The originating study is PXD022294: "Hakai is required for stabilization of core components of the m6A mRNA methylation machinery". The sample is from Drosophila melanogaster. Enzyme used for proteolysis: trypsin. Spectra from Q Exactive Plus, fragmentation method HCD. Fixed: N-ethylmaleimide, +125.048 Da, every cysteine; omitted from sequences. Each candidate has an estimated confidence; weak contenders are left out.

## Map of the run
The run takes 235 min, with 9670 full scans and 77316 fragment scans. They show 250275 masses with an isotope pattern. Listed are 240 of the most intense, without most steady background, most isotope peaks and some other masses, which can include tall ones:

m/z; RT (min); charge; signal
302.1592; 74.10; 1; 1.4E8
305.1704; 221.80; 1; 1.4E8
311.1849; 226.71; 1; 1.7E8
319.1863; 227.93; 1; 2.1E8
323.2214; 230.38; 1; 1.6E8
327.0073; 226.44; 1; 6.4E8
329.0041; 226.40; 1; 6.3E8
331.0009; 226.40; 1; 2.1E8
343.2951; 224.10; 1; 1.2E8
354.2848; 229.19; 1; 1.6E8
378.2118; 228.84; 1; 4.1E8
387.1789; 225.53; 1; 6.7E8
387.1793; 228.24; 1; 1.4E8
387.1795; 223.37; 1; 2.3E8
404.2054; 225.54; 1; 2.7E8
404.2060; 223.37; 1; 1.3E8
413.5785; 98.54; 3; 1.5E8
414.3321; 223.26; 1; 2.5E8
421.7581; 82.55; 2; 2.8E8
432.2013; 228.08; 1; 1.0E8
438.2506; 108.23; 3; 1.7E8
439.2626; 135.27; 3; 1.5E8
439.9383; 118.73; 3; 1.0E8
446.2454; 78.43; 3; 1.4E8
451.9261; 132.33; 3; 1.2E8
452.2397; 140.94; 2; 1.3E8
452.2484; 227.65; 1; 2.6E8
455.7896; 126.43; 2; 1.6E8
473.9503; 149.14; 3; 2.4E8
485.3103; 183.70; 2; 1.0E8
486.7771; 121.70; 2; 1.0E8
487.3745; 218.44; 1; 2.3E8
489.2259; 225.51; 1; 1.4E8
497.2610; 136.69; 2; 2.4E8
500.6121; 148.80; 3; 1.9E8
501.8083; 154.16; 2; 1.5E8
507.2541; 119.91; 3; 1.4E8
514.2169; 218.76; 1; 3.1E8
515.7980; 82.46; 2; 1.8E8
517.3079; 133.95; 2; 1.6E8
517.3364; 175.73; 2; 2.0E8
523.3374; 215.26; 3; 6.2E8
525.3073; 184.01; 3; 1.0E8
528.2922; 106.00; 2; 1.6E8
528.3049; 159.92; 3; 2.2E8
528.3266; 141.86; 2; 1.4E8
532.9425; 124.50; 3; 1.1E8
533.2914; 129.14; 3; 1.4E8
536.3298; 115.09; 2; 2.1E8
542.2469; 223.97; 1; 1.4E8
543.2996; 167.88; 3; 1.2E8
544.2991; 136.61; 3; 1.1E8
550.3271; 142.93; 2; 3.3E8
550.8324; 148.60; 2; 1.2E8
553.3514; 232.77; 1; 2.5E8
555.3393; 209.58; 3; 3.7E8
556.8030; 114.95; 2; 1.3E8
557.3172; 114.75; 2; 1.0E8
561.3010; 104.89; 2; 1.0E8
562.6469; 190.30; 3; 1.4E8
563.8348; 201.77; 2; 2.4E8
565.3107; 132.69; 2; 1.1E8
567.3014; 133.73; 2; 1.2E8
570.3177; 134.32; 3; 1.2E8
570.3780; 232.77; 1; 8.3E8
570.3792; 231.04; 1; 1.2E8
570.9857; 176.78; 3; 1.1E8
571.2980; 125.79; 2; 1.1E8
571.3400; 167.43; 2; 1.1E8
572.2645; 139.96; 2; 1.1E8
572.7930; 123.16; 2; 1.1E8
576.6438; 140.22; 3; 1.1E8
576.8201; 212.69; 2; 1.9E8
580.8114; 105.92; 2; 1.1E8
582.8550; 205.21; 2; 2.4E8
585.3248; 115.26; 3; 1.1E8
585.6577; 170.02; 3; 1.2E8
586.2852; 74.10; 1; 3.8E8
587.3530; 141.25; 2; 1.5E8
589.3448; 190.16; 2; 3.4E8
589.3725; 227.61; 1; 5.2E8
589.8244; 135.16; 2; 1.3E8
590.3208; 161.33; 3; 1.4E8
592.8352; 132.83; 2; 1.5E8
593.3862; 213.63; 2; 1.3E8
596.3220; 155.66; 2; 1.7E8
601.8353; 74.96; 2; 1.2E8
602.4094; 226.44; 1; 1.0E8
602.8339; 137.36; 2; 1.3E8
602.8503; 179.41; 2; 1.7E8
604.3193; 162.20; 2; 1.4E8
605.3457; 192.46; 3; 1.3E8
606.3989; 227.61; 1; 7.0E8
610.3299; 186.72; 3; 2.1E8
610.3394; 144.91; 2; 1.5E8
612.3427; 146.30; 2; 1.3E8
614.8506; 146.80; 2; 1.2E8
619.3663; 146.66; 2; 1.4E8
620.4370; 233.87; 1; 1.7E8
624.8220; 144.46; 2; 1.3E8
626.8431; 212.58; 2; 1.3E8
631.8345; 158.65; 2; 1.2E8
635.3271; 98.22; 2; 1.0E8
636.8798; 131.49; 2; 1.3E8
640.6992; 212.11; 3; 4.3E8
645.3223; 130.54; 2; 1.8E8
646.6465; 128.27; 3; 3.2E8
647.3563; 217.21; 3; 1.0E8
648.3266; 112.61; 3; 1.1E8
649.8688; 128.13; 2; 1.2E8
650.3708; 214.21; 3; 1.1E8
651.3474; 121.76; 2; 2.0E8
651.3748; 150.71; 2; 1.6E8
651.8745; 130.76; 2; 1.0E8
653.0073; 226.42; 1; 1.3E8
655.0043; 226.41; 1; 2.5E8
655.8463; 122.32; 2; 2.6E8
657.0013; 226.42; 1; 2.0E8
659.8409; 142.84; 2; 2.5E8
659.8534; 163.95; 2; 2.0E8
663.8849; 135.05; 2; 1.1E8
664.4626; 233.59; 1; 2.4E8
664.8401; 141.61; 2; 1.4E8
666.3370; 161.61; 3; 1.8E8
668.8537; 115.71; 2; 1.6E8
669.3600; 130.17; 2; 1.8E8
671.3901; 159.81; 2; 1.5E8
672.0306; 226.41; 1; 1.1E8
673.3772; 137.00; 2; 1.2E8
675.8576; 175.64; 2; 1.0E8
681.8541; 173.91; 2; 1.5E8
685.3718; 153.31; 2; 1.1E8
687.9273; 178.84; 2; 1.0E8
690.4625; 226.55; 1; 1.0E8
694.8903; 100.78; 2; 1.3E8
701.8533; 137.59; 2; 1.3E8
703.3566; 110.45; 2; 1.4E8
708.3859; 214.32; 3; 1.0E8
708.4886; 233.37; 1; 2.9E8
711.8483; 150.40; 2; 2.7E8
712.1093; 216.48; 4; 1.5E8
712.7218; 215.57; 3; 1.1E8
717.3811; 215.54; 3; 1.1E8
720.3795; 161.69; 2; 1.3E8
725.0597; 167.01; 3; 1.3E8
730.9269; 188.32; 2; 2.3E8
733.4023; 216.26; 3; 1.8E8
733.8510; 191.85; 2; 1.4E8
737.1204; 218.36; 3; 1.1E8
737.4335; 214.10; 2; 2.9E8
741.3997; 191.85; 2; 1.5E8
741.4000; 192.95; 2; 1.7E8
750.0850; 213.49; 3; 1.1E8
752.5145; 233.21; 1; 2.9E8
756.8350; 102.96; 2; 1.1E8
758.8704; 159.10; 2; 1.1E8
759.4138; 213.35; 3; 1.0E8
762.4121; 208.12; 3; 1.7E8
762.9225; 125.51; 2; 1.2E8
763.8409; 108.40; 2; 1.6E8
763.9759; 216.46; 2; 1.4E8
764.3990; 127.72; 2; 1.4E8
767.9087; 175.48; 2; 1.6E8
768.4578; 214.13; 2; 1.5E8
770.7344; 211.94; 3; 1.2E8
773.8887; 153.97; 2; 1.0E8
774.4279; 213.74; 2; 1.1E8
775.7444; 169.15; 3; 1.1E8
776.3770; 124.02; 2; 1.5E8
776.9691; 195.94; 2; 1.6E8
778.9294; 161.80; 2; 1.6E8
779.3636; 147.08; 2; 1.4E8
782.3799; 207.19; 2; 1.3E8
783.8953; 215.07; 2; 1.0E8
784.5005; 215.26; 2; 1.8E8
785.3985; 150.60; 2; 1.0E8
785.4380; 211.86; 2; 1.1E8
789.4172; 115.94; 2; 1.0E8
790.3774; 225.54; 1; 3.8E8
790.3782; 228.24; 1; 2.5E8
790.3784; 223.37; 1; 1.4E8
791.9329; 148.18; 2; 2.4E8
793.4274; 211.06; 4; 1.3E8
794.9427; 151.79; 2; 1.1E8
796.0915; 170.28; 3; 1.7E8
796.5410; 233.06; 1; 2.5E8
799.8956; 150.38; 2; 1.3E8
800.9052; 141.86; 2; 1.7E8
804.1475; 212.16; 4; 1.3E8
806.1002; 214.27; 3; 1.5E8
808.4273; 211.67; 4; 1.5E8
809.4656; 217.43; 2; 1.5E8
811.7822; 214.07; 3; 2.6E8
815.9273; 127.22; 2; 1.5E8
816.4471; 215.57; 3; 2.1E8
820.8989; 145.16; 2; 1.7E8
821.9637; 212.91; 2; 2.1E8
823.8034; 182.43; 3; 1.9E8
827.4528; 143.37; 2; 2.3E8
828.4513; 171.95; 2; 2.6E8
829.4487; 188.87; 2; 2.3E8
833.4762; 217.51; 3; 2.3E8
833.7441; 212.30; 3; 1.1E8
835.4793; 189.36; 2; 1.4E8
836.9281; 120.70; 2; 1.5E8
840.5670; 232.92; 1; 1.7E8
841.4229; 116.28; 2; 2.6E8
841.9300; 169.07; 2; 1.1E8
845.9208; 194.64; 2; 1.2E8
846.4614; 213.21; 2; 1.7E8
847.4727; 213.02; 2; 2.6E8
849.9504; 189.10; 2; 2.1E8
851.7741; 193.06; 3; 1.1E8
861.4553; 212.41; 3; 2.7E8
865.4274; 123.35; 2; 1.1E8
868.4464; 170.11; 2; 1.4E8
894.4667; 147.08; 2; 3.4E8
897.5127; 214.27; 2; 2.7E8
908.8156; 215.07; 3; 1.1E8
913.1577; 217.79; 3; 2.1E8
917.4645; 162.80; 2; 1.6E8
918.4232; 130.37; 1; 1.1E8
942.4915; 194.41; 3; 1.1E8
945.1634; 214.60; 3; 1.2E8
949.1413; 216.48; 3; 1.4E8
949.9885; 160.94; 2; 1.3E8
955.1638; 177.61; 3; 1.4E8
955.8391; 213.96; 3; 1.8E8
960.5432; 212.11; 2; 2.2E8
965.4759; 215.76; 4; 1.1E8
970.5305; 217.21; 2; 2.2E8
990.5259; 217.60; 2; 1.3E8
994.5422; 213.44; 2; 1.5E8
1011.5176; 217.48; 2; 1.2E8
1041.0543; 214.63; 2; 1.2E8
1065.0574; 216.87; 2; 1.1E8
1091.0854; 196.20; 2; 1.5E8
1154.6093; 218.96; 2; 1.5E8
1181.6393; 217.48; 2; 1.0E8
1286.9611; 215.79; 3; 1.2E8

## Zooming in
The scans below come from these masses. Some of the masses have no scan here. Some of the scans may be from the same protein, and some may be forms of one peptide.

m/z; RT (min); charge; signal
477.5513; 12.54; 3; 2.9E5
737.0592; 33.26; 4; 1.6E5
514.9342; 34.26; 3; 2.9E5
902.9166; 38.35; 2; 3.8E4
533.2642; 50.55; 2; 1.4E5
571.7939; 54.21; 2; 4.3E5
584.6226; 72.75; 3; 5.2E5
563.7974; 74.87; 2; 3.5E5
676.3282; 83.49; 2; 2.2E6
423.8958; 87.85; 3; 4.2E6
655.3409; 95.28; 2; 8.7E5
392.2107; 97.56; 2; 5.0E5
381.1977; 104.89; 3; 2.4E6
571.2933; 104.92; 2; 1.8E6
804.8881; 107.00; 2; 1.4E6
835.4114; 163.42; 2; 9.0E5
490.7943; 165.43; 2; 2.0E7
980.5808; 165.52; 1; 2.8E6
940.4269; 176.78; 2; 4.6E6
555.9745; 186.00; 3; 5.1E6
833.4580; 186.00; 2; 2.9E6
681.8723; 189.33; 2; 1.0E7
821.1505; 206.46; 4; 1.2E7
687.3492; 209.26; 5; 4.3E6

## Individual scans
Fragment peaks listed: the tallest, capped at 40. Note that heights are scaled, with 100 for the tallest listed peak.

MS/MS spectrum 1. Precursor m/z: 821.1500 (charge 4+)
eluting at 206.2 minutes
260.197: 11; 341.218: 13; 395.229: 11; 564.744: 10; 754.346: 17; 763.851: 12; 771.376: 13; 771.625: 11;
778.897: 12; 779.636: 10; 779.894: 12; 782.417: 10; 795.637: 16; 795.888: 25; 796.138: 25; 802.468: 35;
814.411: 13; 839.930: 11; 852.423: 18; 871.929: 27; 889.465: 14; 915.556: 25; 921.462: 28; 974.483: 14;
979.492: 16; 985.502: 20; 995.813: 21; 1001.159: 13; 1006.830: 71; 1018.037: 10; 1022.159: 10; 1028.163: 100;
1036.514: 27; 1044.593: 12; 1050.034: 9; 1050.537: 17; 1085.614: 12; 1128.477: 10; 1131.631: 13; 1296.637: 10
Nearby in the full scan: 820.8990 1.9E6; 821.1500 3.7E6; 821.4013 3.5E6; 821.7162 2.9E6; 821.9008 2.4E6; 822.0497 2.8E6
Proposed peptide: unassigned

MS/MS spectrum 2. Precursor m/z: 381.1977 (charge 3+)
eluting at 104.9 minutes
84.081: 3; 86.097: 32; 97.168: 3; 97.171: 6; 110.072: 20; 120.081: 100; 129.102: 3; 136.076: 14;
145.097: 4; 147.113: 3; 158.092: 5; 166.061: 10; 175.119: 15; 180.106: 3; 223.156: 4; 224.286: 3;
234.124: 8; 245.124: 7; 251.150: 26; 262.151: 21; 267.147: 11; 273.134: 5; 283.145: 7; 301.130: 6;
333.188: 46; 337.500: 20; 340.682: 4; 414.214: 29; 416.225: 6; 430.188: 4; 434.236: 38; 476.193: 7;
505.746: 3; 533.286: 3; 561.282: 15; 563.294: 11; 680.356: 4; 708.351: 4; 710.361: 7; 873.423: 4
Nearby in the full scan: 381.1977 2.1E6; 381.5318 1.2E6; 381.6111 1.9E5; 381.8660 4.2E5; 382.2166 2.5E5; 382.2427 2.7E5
Proposed peptide: IHYFFTASR - very high, 99%
Source protein: Transcription elongation factor SPT6 (Spt6, Q9W420)
Ions assigned: 175.119 -> y1 +R; 262.151 -> y2 +S; 333.188 -> y3 +A; 434.236 -> y4 +T; 251.150 -> b2 +IH; 414.214 -> b3 +Y; 561.282 -> b4 +F; 708.351 -> b5 +F; 158.092 -> y1-NH3; 245.124 -> y2-NH3; 416.225 -> y4-H2O; 563.294 -> y5-H2O; 710.361 -> y6-H2O; 873.423 -> y7-H2O; 505.746 -> y8-H2O++; 223.156 -> a2; 533.286 -> a4; 680.356 -> a5; 273.134 -> HY-CO internal; 301.130 -> HY internal; 86.097 -> imm. L/I; 110.072 -> imm. H; 120.081 -> imm. F; 136.076 -> imm. Y

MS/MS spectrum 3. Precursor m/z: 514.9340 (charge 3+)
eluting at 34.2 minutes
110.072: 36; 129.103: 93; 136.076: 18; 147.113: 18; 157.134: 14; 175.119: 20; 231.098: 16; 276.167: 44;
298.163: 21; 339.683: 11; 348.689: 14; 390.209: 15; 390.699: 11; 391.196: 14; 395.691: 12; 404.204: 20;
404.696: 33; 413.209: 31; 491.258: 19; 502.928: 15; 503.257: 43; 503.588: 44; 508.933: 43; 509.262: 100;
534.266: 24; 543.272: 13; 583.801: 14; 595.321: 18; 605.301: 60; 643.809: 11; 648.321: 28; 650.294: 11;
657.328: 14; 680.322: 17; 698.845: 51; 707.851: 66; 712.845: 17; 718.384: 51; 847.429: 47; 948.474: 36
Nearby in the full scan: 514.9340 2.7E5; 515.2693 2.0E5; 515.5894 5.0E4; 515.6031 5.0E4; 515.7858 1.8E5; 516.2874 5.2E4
Proposed peptide: KTEVHTEINTNTR - very high, 99%
Source protein: Twinfilin (twf, Q9VFM9)
Ions assigned: 175.119 -> y1 +R; 276.167 -> y2 +T; 390.209 -> y3 +N; 491.258 -> y4 +T; 605.301 -> y5 +N; 718.384 -> y6 +I; 847.429 -> y7 +E; 948.474 -> y8 +T; 543.272 -> y9++ +H; 657.328 -> y11++ +EV; 707.851 -> y12++ +T; 595.321 -> b5; 298.163 -> b5++; 348.689 -> b6++ +T; 413.209 -> b7++ +E; 534.266 -> y9-H2O++; 583.801 -> y10-H2O++; 648.321 -> y11-H2O++; 698.845 -> y12-H2O++; 339.683 -> b6-H2O++; 404.204 -> b7-H2O++; 404.696 -> b7-NH3++; 508.933 -> prec-H2O+++; 509.262 -> prec-NH3+++; 231.098 -> TE internal; 110.072 -> imm. H

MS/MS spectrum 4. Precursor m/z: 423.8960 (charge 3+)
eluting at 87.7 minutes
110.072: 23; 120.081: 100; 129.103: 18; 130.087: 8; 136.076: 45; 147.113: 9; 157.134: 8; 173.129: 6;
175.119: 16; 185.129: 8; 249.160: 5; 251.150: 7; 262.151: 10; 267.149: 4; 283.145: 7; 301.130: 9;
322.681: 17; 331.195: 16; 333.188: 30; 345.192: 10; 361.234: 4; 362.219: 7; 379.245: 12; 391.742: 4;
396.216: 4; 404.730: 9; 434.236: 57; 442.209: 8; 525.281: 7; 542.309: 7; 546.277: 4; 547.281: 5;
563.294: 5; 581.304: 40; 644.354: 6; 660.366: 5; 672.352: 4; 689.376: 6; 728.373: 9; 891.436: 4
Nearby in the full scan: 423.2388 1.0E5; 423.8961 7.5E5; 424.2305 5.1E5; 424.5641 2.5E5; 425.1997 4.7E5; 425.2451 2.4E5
Relative to scan 2, this peptide measures about 128.09 Da heavier. The peaks in common include that scan's y1, y2, y3 and y4. Shifted by that mass: that scan's b2 to 379.245 (b3 here), b3 to 542.309 (b4 here), b4 to 689.376 (b5 here).
Proposed peptide: KIHYFFTASR - very high, 99%
Source protein: Transcription elongation factor SPT6 (Spt6, Q9W420)
Ions assigned: 175.119 -> y1 +R; 262.151 -> y2 +S; 333.188 -> y3 +A; 434.236 -> y4 +T; 581.304 -> y5 +F; 728.373 -> y6 +F; 891.436 -> y7 +Y; 379.245 -> b3 +KIH; 542.309 -> b4 +Y; 689.376 -> b5 +F; 345.192 -> b5++; 563.294 -> y5-H2O; 361.234 -> b3-H2O; 362.219 -> b3-NH3; 525.281 -> b4-NH3; 672.352 -> b5-NH3; 251.150 -> IH internal; 301.130 -> HY internal; 110.072 -> imm. H; 120.081 -> imm. F; 136.076 -> imm. Y

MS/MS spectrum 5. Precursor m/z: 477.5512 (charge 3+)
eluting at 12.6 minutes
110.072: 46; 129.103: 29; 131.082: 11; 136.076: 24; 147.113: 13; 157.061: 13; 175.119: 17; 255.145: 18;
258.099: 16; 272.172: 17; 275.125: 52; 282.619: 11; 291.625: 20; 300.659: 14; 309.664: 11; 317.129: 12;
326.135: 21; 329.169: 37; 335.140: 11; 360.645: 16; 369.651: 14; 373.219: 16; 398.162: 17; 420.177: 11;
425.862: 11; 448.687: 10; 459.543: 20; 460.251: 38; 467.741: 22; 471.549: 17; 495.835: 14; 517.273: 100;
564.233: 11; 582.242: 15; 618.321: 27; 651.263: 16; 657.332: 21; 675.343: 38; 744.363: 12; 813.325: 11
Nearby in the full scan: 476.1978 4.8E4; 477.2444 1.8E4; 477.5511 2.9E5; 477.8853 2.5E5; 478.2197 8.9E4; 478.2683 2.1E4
Proposed peptide: HHYGSSSGTGSTPR - very high, 99%
Source protein: Transcription elongation factor SPT6 (Spt6, Q9W420)
Ions assigned: 175.119 -> y1 +R; 272.172 -> y2 +P; 373.219 -> y3 +T; 460.251 -> y4 +S; 517.273 -> y5 +G; 618.321 -> y6 +T; 309.664 -> y6++; 675.343 -> y7 +G; 275.125 -> b2 +HH; 582.242 -> b5 +YGS; 291.625 -> b5++; 335.140 -> b6++ +S; 813.325 -> b8 +SG; 255.145 -> y2-NH3; 300.659 -> y6-H2O++; 657.332 -> y7-H2O; 329.169 -> y7-H2O++; 744.363 -> y8-H2O; 420.177 -> b3-H2O; 564.233 -> b5-H2O; 282.619 -> b5-H2O++; 651.263 -> b6-H2O; 326.135 -> b6-H2O++; 369.651 -> b7-H2O++; 398.162 -> b8-H2O++; 448.687 -> b9-H2O++; 471.549 -> prec-H2O+++; 110.072 -> imm. H; 136.076 -> imm. Y

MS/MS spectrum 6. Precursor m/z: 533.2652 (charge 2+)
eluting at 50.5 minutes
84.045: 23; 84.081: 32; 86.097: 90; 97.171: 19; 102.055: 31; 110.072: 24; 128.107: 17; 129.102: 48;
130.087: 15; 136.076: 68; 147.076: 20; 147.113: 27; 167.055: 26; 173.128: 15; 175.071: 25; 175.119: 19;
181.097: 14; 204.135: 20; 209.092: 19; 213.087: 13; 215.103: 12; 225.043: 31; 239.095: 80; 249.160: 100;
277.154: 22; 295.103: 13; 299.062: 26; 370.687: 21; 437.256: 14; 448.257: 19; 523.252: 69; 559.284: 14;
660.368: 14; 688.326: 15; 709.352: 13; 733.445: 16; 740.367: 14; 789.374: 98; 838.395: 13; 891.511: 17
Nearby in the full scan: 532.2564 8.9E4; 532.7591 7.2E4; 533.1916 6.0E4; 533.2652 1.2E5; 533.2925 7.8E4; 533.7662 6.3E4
Proposed peptide: YITEETGPR - very high, 99%
Source protein: P-type Cu(+) transporter (Q6IDF6)
Ions assigned: 175.119 -> y1 +R; 559.284 -> y5; 688.326 -> y6 +E; 789.374 -> y7 +T; 277.154 -> b2 +YI; 249.160 -> a2; 84.045 -> imm. E-H2O; 86.097 -> imm. L/I; 102.055 -> imm. E; 136.076 -> imm. Y

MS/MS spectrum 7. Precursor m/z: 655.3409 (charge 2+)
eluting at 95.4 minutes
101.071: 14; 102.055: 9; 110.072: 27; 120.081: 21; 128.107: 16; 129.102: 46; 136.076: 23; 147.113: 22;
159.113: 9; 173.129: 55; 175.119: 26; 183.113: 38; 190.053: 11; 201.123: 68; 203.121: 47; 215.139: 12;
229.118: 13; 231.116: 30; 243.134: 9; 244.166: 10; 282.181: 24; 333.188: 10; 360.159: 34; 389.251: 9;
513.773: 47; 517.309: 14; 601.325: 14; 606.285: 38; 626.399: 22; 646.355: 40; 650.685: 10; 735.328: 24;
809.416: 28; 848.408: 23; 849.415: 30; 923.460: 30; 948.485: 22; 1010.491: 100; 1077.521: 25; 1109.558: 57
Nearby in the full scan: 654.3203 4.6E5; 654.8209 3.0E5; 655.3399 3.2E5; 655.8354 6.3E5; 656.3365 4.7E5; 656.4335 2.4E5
Proposed peptide: VTVSNYEQTLR - very high, 99%
Source protein: P-type Cu(+) transporter (Q6IDF6)
Ions assigned: 175.119 -> y1 +R; 389.251 -> y3 +TL; 517.309 -> y4 +Q; 646.355 -> y5 +E; 809.416 -> y6 +Y; 923.460 -> y7 +N; 1010.491 -> y8 +S; 1109.558 -> y9 +V; 201.123 -> b2 +VT; 183.113 -> b2-H2O; 282.181 -> b3-H2O; 173.129 -> a2; 215.139 -> TL internal; 101.071 -> imm. Q; 102.055 -> imm. E; 136.076 -> imm. Y
Probable co-eluting peptide: MVEVLEGTDASR, charge 2, m/z 653.82; its peaks: 231.116 -> b2; 333.188 -> y3; 360.159 -> b3; 606.285 -> y6; 735.328 -> y7; 848.408 -> y8

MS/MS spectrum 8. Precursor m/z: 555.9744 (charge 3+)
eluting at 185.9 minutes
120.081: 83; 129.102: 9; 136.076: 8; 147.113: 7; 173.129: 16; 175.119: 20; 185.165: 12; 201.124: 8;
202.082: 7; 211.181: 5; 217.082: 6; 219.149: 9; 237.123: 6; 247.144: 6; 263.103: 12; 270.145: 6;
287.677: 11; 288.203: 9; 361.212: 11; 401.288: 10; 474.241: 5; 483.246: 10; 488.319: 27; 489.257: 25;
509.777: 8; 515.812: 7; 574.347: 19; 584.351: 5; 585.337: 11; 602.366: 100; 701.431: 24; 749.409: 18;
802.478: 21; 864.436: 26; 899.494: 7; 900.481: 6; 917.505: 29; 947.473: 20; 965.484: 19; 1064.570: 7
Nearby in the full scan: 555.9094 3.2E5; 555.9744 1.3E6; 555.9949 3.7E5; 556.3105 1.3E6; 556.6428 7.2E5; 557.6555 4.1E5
Proposed peptide: FRGQIFDTVNSLLR - very high, 99%
Source protein: Transcription elongation factor SPT6 (Spt6, Q9W420)
Ions assigned: 175.119 -> y1 +R; 288.203 -> y2 +L; 401.288 -> y3 +L; 488.319 -> y4 +S; 602.366 -> y5 +N; 701.431 -> y6 +V; 802.478 -> y7 +T; 917.505 -> y8 +D; 489.257 -> b4; 749.409 -> b6 +IF; 864.436 -> b7 +D; 965.484 -> b8 +T; 483.246 -> b8++; 584.351 -> y5-H2O; 585.337 -> y5-NH3; 899.494 -> y8-H2O; 900.481 -> y8-NH3; 947.473 -> b8-H2O; 474.241 -> b8-H2O++; 173.129 -> TV-CO internal; 201.124 -> TV internal; 202.082 -> NS internal; 217.082 -> DT internal; 263.103 -> FD internal; 120.081 -> imm. F

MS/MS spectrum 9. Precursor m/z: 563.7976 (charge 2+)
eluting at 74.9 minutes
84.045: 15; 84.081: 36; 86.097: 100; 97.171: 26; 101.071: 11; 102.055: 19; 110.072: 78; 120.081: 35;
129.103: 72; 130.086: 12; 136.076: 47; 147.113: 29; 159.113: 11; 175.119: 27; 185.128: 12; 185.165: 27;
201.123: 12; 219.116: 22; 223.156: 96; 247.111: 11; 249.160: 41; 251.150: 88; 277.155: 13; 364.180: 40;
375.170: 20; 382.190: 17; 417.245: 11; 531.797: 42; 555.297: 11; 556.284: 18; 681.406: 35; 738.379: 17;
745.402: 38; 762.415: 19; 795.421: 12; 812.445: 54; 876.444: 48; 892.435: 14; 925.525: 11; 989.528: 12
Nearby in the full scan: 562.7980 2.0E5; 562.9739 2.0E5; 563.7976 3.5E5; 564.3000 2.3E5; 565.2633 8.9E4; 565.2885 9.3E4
Proposed peptide: HIMPM[Oxidation]ALAAR - moderate, 70%
Source protein: Transcription elongation factor SPT6 (Spt6, Q9W420), if the peptide is right
Ions assigned: 175.119 -> y1 +R; 745.402 -> y7; 876.444 -> y8 +M; 989.528 -> y9 +I; 251.150 -> b2 +HI; 382.190 -> b3 +M; 681.406 -> y7-CH4SO; 812.445 -> y8-CH4SO; 925.525 -> y9-CH4SO; 364.180 -> b3-H2O; 223.156 -> a2; 531.797 -> prec-CH4SO++; 185.128 -> AL internal; 86.097 -> imm. L/I; 110.072 -> imm. H

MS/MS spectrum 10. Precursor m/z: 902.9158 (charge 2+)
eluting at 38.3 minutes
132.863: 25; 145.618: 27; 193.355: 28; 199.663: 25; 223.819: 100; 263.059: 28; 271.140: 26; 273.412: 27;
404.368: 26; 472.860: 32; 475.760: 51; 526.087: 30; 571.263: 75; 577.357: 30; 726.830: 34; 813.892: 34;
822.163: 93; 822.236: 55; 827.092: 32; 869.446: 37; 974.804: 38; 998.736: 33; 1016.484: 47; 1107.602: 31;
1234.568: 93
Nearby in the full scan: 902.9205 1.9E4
Proposed peptide: YGHNVPSPSSQSSSSQR - low, 60%
Source protein: Transcription elongation factor SPT6 (Spt6, Q9W420), if the peptide is right
Ions assigned: 1234.568 -> y12; 571.263 -> b5

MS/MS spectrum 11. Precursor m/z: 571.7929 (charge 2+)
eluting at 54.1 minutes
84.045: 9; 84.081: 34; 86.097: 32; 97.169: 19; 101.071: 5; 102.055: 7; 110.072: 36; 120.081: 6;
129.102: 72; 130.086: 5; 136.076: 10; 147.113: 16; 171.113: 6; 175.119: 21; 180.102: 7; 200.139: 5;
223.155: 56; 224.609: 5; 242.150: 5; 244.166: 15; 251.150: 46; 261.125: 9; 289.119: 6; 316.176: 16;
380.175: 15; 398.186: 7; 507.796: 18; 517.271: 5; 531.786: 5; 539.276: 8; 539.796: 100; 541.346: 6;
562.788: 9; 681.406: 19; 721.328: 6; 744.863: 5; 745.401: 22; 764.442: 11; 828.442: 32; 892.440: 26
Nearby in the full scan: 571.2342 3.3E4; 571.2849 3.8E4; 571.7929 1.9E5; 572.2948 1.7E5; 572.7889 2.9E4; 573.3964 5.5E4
Proposed peptide: HIM[Oxidation]PM[Oxidation]ALAAR - low, 45%
Source protein: Transcription elongation factor SPT6 (Spt6, Q9W420), if the peptide is right
Ions assigned: 175.119 -> y1 +R; 745.401 -> y7; 892.440 -> y8 +M[Oxidation]; 251.150 -> b2 +HI; 398.186 -> b3 +M[Oxidation]; 681.406 -> y7-CH4SO; 828.442 -> y8-CH4SO; 380.175 -> b3-H2O; 223.155 -> a2; 539.796 -> prec-CH4SO++; 562.788 -> prec-H2O++; 86.097 -> imm. L/I; 110.072 -> imm. H

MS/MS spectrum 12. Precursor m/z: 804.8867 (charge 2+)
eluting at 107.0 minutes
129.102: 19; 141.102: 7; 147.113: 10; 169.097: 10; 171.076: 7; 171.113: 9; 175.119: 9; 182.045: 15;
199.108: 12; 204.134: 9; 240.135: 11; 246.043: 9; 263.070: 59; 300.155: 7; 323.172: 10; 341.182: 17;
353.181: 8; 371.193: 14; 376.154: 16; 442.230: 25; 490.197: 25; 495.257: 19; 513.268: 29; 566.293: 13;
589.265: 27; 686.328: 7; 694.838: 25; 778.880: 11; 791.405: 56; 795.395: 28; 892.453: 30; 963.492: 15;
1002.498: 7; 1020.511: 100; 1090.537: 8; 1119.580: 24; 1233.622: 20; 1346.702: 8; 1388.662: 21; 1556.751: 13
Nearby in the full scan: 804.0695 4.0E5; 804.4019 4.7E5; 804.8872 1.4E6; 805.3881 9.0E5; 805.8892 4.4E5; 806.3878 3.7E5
Proposed peptide: DM[Oxidation]LNVGATPQAGSFGK - very high, 99%
Source protein: P-type Cu(+) transporter (Q6IDF6)
Ions assigned: 147.113 -> y1 +K; 204.134 -> y2 +G; 495.257 -> y5 +GSF; 566.293 -> y6 +A; 791.405 -> y8 +PQ; 892.453 -> y9 +T; 963.492 -> y10 +A; 1020.511 -> y11 +G; 1119.580 -> y12 +V; 1233.622 -> y13 +N; 1346.702 -> y14 +L; 263.070 -> b2 +DM[Oxidation]; 376.154 -> b3 +L; 490.197 -> b4 +N; 589.265 -> b5 +V; 129.102 -> y1-H2O; 1002.498 -> y11-H2O; 171.113 -> TP-CO internal; 199.108 -> TP internal

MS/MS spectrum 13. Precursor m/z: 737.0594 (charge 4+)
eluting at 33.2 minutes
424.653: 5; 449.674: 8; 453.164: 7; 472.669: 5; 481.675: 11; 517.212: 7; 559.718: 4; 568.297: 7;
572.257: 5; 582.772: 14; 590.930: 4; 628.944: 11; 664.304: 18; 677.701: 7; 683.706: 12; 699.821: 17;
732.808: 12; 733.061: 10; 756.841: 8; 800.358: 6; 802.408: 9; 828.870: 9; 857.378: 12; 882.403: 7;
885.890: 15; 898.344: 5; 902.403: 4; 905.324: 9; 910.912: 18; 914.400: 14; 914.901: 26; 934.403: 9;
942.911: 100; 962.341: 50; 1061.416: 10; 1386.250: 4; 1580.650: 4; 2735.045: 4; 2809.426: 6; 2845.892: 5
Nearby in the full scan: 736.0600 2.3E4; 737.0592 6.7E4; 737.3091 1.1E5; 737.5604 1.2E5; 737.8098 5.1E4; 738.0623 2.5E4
Proposed peptide: YHDM[Oxidation]GGGGGGGVGGGGGSNAYSM[Oxidation]QPHHQQR - very high, 99%
Source protein: Transcription elongation factor SPT6 (Spt6, Q9W420)
Ions assigned: 568.297 -> y4; 802.408 -> y6 +PH; 582.772 -> y9++ +SM[Oxidation]Q; 664.304 -> y10++ +Y; 699.821 -> y11++ +A; 756.841 -> y12++ +N; 800.358 -> y13++ +S; 828.870 -> y14++ +G; 857.378 -> y15++ +G; 885.890 -> y16++ +G; 590.930 -> y16+++; 914.400 -> y17++ +G; 942.911 -> y18++ +G; 628.944 -> y18+++; 424.653 -> b9++; 905.324 -> b10 +G; 453.164 -> b10++; 962.341 -> b11 +G; 481.675 -> b11++; 1061.416 -> b12 +V; 559.718 -> b13++ +G; 882.403 -> y17-CH4SO++; 910.912 -> y18-CH4SO++; 934.403 -> y18-NH3++; 898.344 -> b11-CH4SO; 472.669 -> b11-H2O++; 732.808 -> prec-NH3++++; 733.061 -> prec-NH3++++ 13C; 914.901 -> y17++ 13C

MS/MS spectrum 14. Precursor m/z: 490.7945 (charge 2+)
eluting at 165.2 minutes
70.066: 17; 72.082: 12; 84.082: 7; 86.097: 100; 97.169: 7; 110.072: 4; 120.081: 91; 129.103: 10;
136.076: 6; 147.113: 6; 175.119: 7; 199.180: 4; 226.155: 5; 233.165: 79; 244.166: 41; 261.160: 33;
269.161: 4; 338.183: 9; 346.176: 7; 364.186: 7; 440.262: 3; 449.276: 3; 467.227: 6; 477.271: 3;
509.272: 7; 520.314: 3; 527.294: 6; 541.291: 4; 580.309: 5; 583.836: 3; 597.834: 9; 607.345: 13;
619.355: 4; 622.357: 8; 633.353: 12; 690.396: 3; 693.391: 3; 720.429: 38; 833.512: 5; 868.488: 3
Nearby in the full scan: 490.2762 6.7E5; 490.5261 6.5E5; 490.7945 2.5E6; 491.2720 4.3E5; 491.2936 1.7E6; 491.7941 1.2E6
Proposed peptide: FLLSYLPK - very high, 99%
Source protein: Transcription elongation factor SPT6 (Spt6, Q9W420)
Ions assigned: 147.113 -> y1 +K; 244.166 -> y2 +P; 520.314 -> y4 +YL; 607.345 -> y5 +S; 720.429 -> y6 +L; 833.512 -> y7 +L; 261.160 -> b2 +FL; 129.103 -> y1-H2O; 226.155 -> y2-H2O; 233.165 -> a2; 346.176 -> LSY-H2O internal; 364.186 -> LSY internal; 477.271 -> LLSY internal; 70.066 -> imm. P; 84.082 -> imm. K-NH3; 86.097 -> imm. L/I; 120.081 -> imm. F; 136.076 -> imm. Y

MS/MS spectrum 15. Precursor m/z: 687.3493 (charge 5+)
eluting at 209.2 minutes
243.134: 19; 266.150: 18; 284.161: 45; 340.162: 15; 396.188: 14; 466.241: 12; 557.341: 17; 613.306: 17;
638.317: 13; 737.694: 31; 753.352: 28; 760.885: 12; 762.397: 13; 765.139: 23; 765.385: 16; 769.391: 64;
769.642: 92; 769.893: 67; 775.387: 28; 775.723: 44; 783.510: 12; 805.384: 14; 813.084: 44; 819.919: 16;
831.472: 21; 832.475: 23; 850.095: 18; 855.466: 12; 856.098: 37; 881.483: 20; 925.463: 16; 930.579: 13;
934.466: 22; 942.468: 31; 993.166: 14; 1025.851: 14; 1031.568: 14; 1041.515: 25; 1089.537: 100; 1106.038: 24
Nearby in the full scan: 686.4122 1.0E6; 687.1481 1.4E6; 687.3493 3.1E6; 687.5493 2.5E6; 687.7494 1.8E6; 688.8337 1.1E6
Proposed peptide: none found

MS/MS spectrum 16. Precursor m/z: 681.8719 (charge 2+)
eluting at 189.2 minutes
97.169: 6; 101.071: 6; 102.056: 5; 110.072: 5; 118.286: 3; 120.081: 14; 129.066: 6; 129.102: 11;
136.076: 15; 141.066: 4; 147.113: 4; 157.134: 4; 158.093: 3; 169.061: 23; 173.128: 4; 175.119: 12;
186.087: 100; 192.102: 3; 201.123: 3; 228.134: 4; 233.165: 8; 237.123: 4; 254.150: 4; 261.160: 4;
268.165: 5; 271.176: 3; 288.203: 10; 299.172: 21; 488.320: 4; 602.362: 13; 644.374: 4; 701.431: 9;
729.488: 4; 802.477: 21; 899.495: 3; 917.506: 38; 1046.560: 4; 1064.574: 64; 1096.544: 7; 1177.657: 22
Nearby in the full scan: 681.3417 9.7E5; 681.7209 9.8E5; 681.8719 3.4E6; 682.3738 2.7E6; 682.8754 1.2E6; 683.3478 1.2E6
Compared with scan 8, the neutral mass is about 303.17 Da lighter. Recurring here: scan 8's y1, y2, y4, y5, y6, y7 and y8. Moved by the same mass: that scan's b4 to 186.087 (b2 here).
Proposed peptide: GQIFDTVNSLLR - very high, 99%
Source protein: Transcription elongation factor SPT6 (Spt6, Q9W420)
Ions assigned: 175.119 -> y1 +R; 288.203 -> y2 +L; 488.320 -> y4 +SL; 602.362 -> y5 +N; 701.431 -> y6 +V; 802.477 -> y7 +T; 917.506 -> y8 +D; 1064.574 -> y9 +F; 1177.657 -> y10 +I; 186.087 -> b2 +GQ; 299.172 -> b3 +I; 899.495 -> y8-H2O; 1046.560 -> y9-H2O; 169.061 -> b2-NH3; 158.093 -> a2; 271.176 -> a3; 173.128 -> TV-CO internal; 201.123 -> TV internal; 233.165 -> IF-CO internal; 261.160 -> IF internal; 101.071 -> imm. Q; 120.081 -> imm. F

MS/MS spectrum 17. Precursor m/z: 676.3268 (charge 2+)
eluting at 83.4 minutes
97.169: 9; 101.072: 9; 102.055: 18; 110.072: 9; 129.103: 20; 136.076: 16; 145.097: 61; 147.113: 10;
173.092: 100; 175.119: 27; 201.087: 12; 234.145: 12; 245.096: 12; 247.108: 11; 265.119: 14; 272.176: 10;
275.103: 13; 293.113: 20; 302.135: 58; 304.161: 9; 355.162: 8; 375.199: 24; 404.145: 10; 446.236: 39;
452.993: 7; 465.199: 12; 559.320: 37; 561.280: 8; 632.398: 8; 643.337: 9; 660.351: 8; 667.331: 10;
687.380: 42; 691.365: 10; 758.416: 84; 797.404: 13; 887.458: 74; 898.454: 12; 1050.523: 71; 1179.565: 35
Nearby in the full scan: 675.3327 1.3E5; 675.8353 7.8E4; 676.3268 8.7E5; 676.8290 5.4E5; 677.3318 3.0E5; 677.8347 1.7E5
Proposed peptide: TAEYEAQLAAER - very high, 99%
Source protein: P-type Cu(+) transporter (Q6IDF6)
Ions assigned: 175.119 -> y1 +R; 304.161 -> y2 +E; 375.199 -> y3 +A; 446.236 -> y4 +A; 559.320 -> y5 +L; 687.380 -> y6 +Q; 758.416 -> y7 +A; 887.458 -> y8 +E; 1050.523 -> y9 +Y; 1179.565 -> y10 +E; 173.092 -> b2 +TA; 302.135 -> b3 +E; 465.199 -> b4 +Y; 145.097 -> a2; 201.087 -> AE internal; 265.119 -> EY-CO internal; 275.103 -> EY-H2O internal; 293.113 -> EY internal; 101.072 -> imm. Q; 102.055 -> imm. E; 136.076 -> imm. Y

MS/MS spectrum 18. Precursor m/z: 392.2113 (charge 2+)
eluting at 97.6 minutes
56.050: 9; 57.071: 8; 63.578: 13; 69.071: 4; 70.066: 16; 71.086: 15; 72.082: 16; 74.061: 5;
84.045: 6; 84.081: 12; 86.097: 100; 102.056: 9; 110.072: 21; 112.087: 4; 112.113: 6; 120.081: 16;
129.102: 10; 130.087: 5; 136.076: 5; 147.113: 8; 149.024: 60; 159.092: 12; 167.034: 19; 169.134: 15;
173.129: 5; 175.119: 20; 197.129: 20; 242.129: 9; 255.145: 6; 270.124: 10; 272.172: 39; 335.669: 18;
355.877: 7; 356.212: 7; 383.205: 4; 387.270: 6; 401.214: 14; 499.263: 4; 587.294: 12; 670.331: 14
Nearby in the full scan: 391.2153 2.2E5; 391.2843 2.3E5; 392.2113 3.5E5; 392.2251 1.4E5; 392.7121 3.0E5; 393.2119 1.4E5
Proposed peptide: no reliable match

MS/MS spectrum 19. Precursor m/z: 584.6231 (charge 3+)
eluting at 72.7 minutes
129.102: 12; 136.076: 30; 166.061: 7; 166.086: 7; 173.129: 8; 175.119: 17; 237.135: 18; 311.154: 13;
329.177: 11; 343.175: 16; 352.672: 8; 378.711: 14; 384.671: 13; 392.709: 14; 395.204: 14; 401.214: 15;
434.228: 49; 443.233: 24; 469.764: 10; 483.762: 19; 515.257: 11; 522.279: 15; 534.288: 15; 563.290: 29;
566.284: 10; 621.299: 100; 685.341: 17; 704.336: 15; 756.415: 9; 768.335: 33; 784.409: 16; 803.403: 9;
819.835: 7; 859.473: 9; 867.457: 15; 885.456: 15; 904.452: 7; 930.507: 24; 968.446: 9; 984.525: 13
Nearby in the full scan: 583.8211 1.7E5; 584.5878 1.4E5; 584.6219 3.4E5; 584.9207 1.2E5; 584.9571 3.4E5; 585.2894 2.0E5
Proposed peptide: VRHEYVTVM[Oxidation]PEGYR - very high, 99%
Source protein: Transcription elongation factor SPT6 (Spt6, Q9W420)
Ions assigned: 175.119 -> y1 +R; 395.204 -> y3 +GY; 621.299 -> y5 +PE; 311.154 -> y5++; 768.335 -> y6 +M[Oxidation]; 384.671 -> y6++; 968.446 -> y8 +TV; 522.279 -> b4; 685.341 -> b5 +Y; 343.175 -> b5++; 784.409 -> b6 +V; 392.709 -> b6++; 885.456 -> b7 +T; 443.233 -> b7++; 984.525 -> b8 +V; 566.284 -> b9++ +M[Oxidation]; 704.336 -> y6-CH4SO; 352.672 -> y6-CH4SO++; 803.403 -> y7-CH4SO; 904.452 -> y8-CH4SO; 434.228 -> b7-H2O++; 483.762 -> b8-H2O++; 756.415 -> a6; 563.290 -> prec-CH4SO+++; 136.076 -> imm. Y

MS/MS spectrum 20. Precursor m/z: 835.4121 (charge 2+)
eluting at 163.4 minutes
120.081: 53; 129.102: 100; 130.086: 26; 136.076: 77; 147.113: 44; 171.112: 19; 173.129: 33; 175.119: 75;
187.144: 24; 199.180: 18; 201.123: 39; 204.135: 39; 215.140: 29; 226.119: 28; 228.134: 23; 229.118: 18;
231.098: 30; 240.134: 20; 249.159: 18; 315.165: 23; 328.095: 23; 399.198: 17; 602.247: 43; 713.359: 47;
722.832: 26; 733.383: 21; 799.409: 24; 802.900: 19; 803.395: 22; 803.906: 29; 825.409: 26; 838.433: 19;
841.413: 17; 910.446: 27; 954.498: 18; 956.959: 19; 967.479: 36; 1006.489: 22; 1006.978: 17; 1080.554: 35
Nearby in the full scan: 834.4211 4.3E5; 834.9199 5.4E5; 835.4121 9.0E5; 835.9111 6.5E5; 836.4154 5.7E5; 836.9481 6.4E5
Proposed peptide: no reliable match

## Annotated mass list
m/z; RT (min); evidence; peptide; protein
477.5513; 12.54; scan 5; HHYGSSSGTGSTPR; Spt6
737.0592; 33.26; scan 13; YHDM[Oxidation]GGGGGGGVGGGGGSNAYSM[Oxidation]QPHHQQR; Spt6
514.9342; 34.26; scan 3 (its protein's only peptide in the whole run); KTEVHTEINTNTR; twf (rests on one peptide)
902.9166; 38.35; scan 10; YGHNVPSPSSQSSSSQR (uncertain); Spt6, if the peptide is right
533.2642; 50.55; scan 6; YITEETGPR; P-type Cu(+) transporter (Q6IDF6)
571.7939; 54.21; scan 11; HIM[Oxidation]PM[Oxidation]ALAAR (only a guess); Spt6, if the peptide is right
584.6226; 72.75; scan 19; VRHEYVTVM[Oxidation]PEGYR; Spt6
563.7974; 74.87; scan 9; HIMPM[Oxidation]ALAAR (uncertain); Spt6, if the peptide is right
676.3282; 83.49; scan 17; TAEYEAQLAAER; P-type Cu(+) transporter (Q6IDF6)
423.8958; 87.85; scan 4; KIHYFFTASR; Spt6
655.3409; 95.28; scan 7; VTVSNYEQTLR; P-type Cu(+) transporter (Q6IDF6)
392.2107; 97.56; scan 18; unassigned; -
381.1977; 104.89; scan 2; IHYFFTASR; Spt6
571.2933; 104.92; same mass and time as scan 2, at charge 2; IHYFFTASR; Spt6
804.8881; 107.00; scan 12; DM[Oxidation]LNVGATPQAGSFGK; P-type Cu(+) transporter (Q6IDF6)
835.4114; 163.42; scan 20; unassigned; -
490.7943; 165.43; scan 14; FLLSYLPK; Spt6
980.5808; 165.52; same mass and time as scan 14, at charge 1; FLLSYLPK; Spt6
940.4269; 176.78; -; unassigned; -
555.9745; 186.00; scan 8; FRGQIFDTVNSLLR; Spt6
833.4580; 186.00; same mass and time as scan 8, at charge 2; FRGQIFDTVNSLLR; Spt6
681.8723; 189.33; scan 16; GQIFDTVNSLLR; Spt6
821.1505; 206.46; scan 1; unassigned; -
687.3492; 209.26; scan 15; unassigned; -

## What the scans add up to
- Scans 2, 4, 5, 8, 13, 14, 16 and 19: 8 peptides of Transcription elongation factor SPT6 (Spt6, Q9W420). These scans cover residues 1466-1475, 1481-1488, 1491-1518 and 1672-1715 of its 1831 residues. Scans 9, 10 and 11 may belong here too.
- Scans 6, 7, 12 and 17: 4 peptides of P-type Cu(+) transporter (Q6IDF6). These scans cover residues 328-336, 800-815, 829-839 and 1156-1167 of its 1254 residues.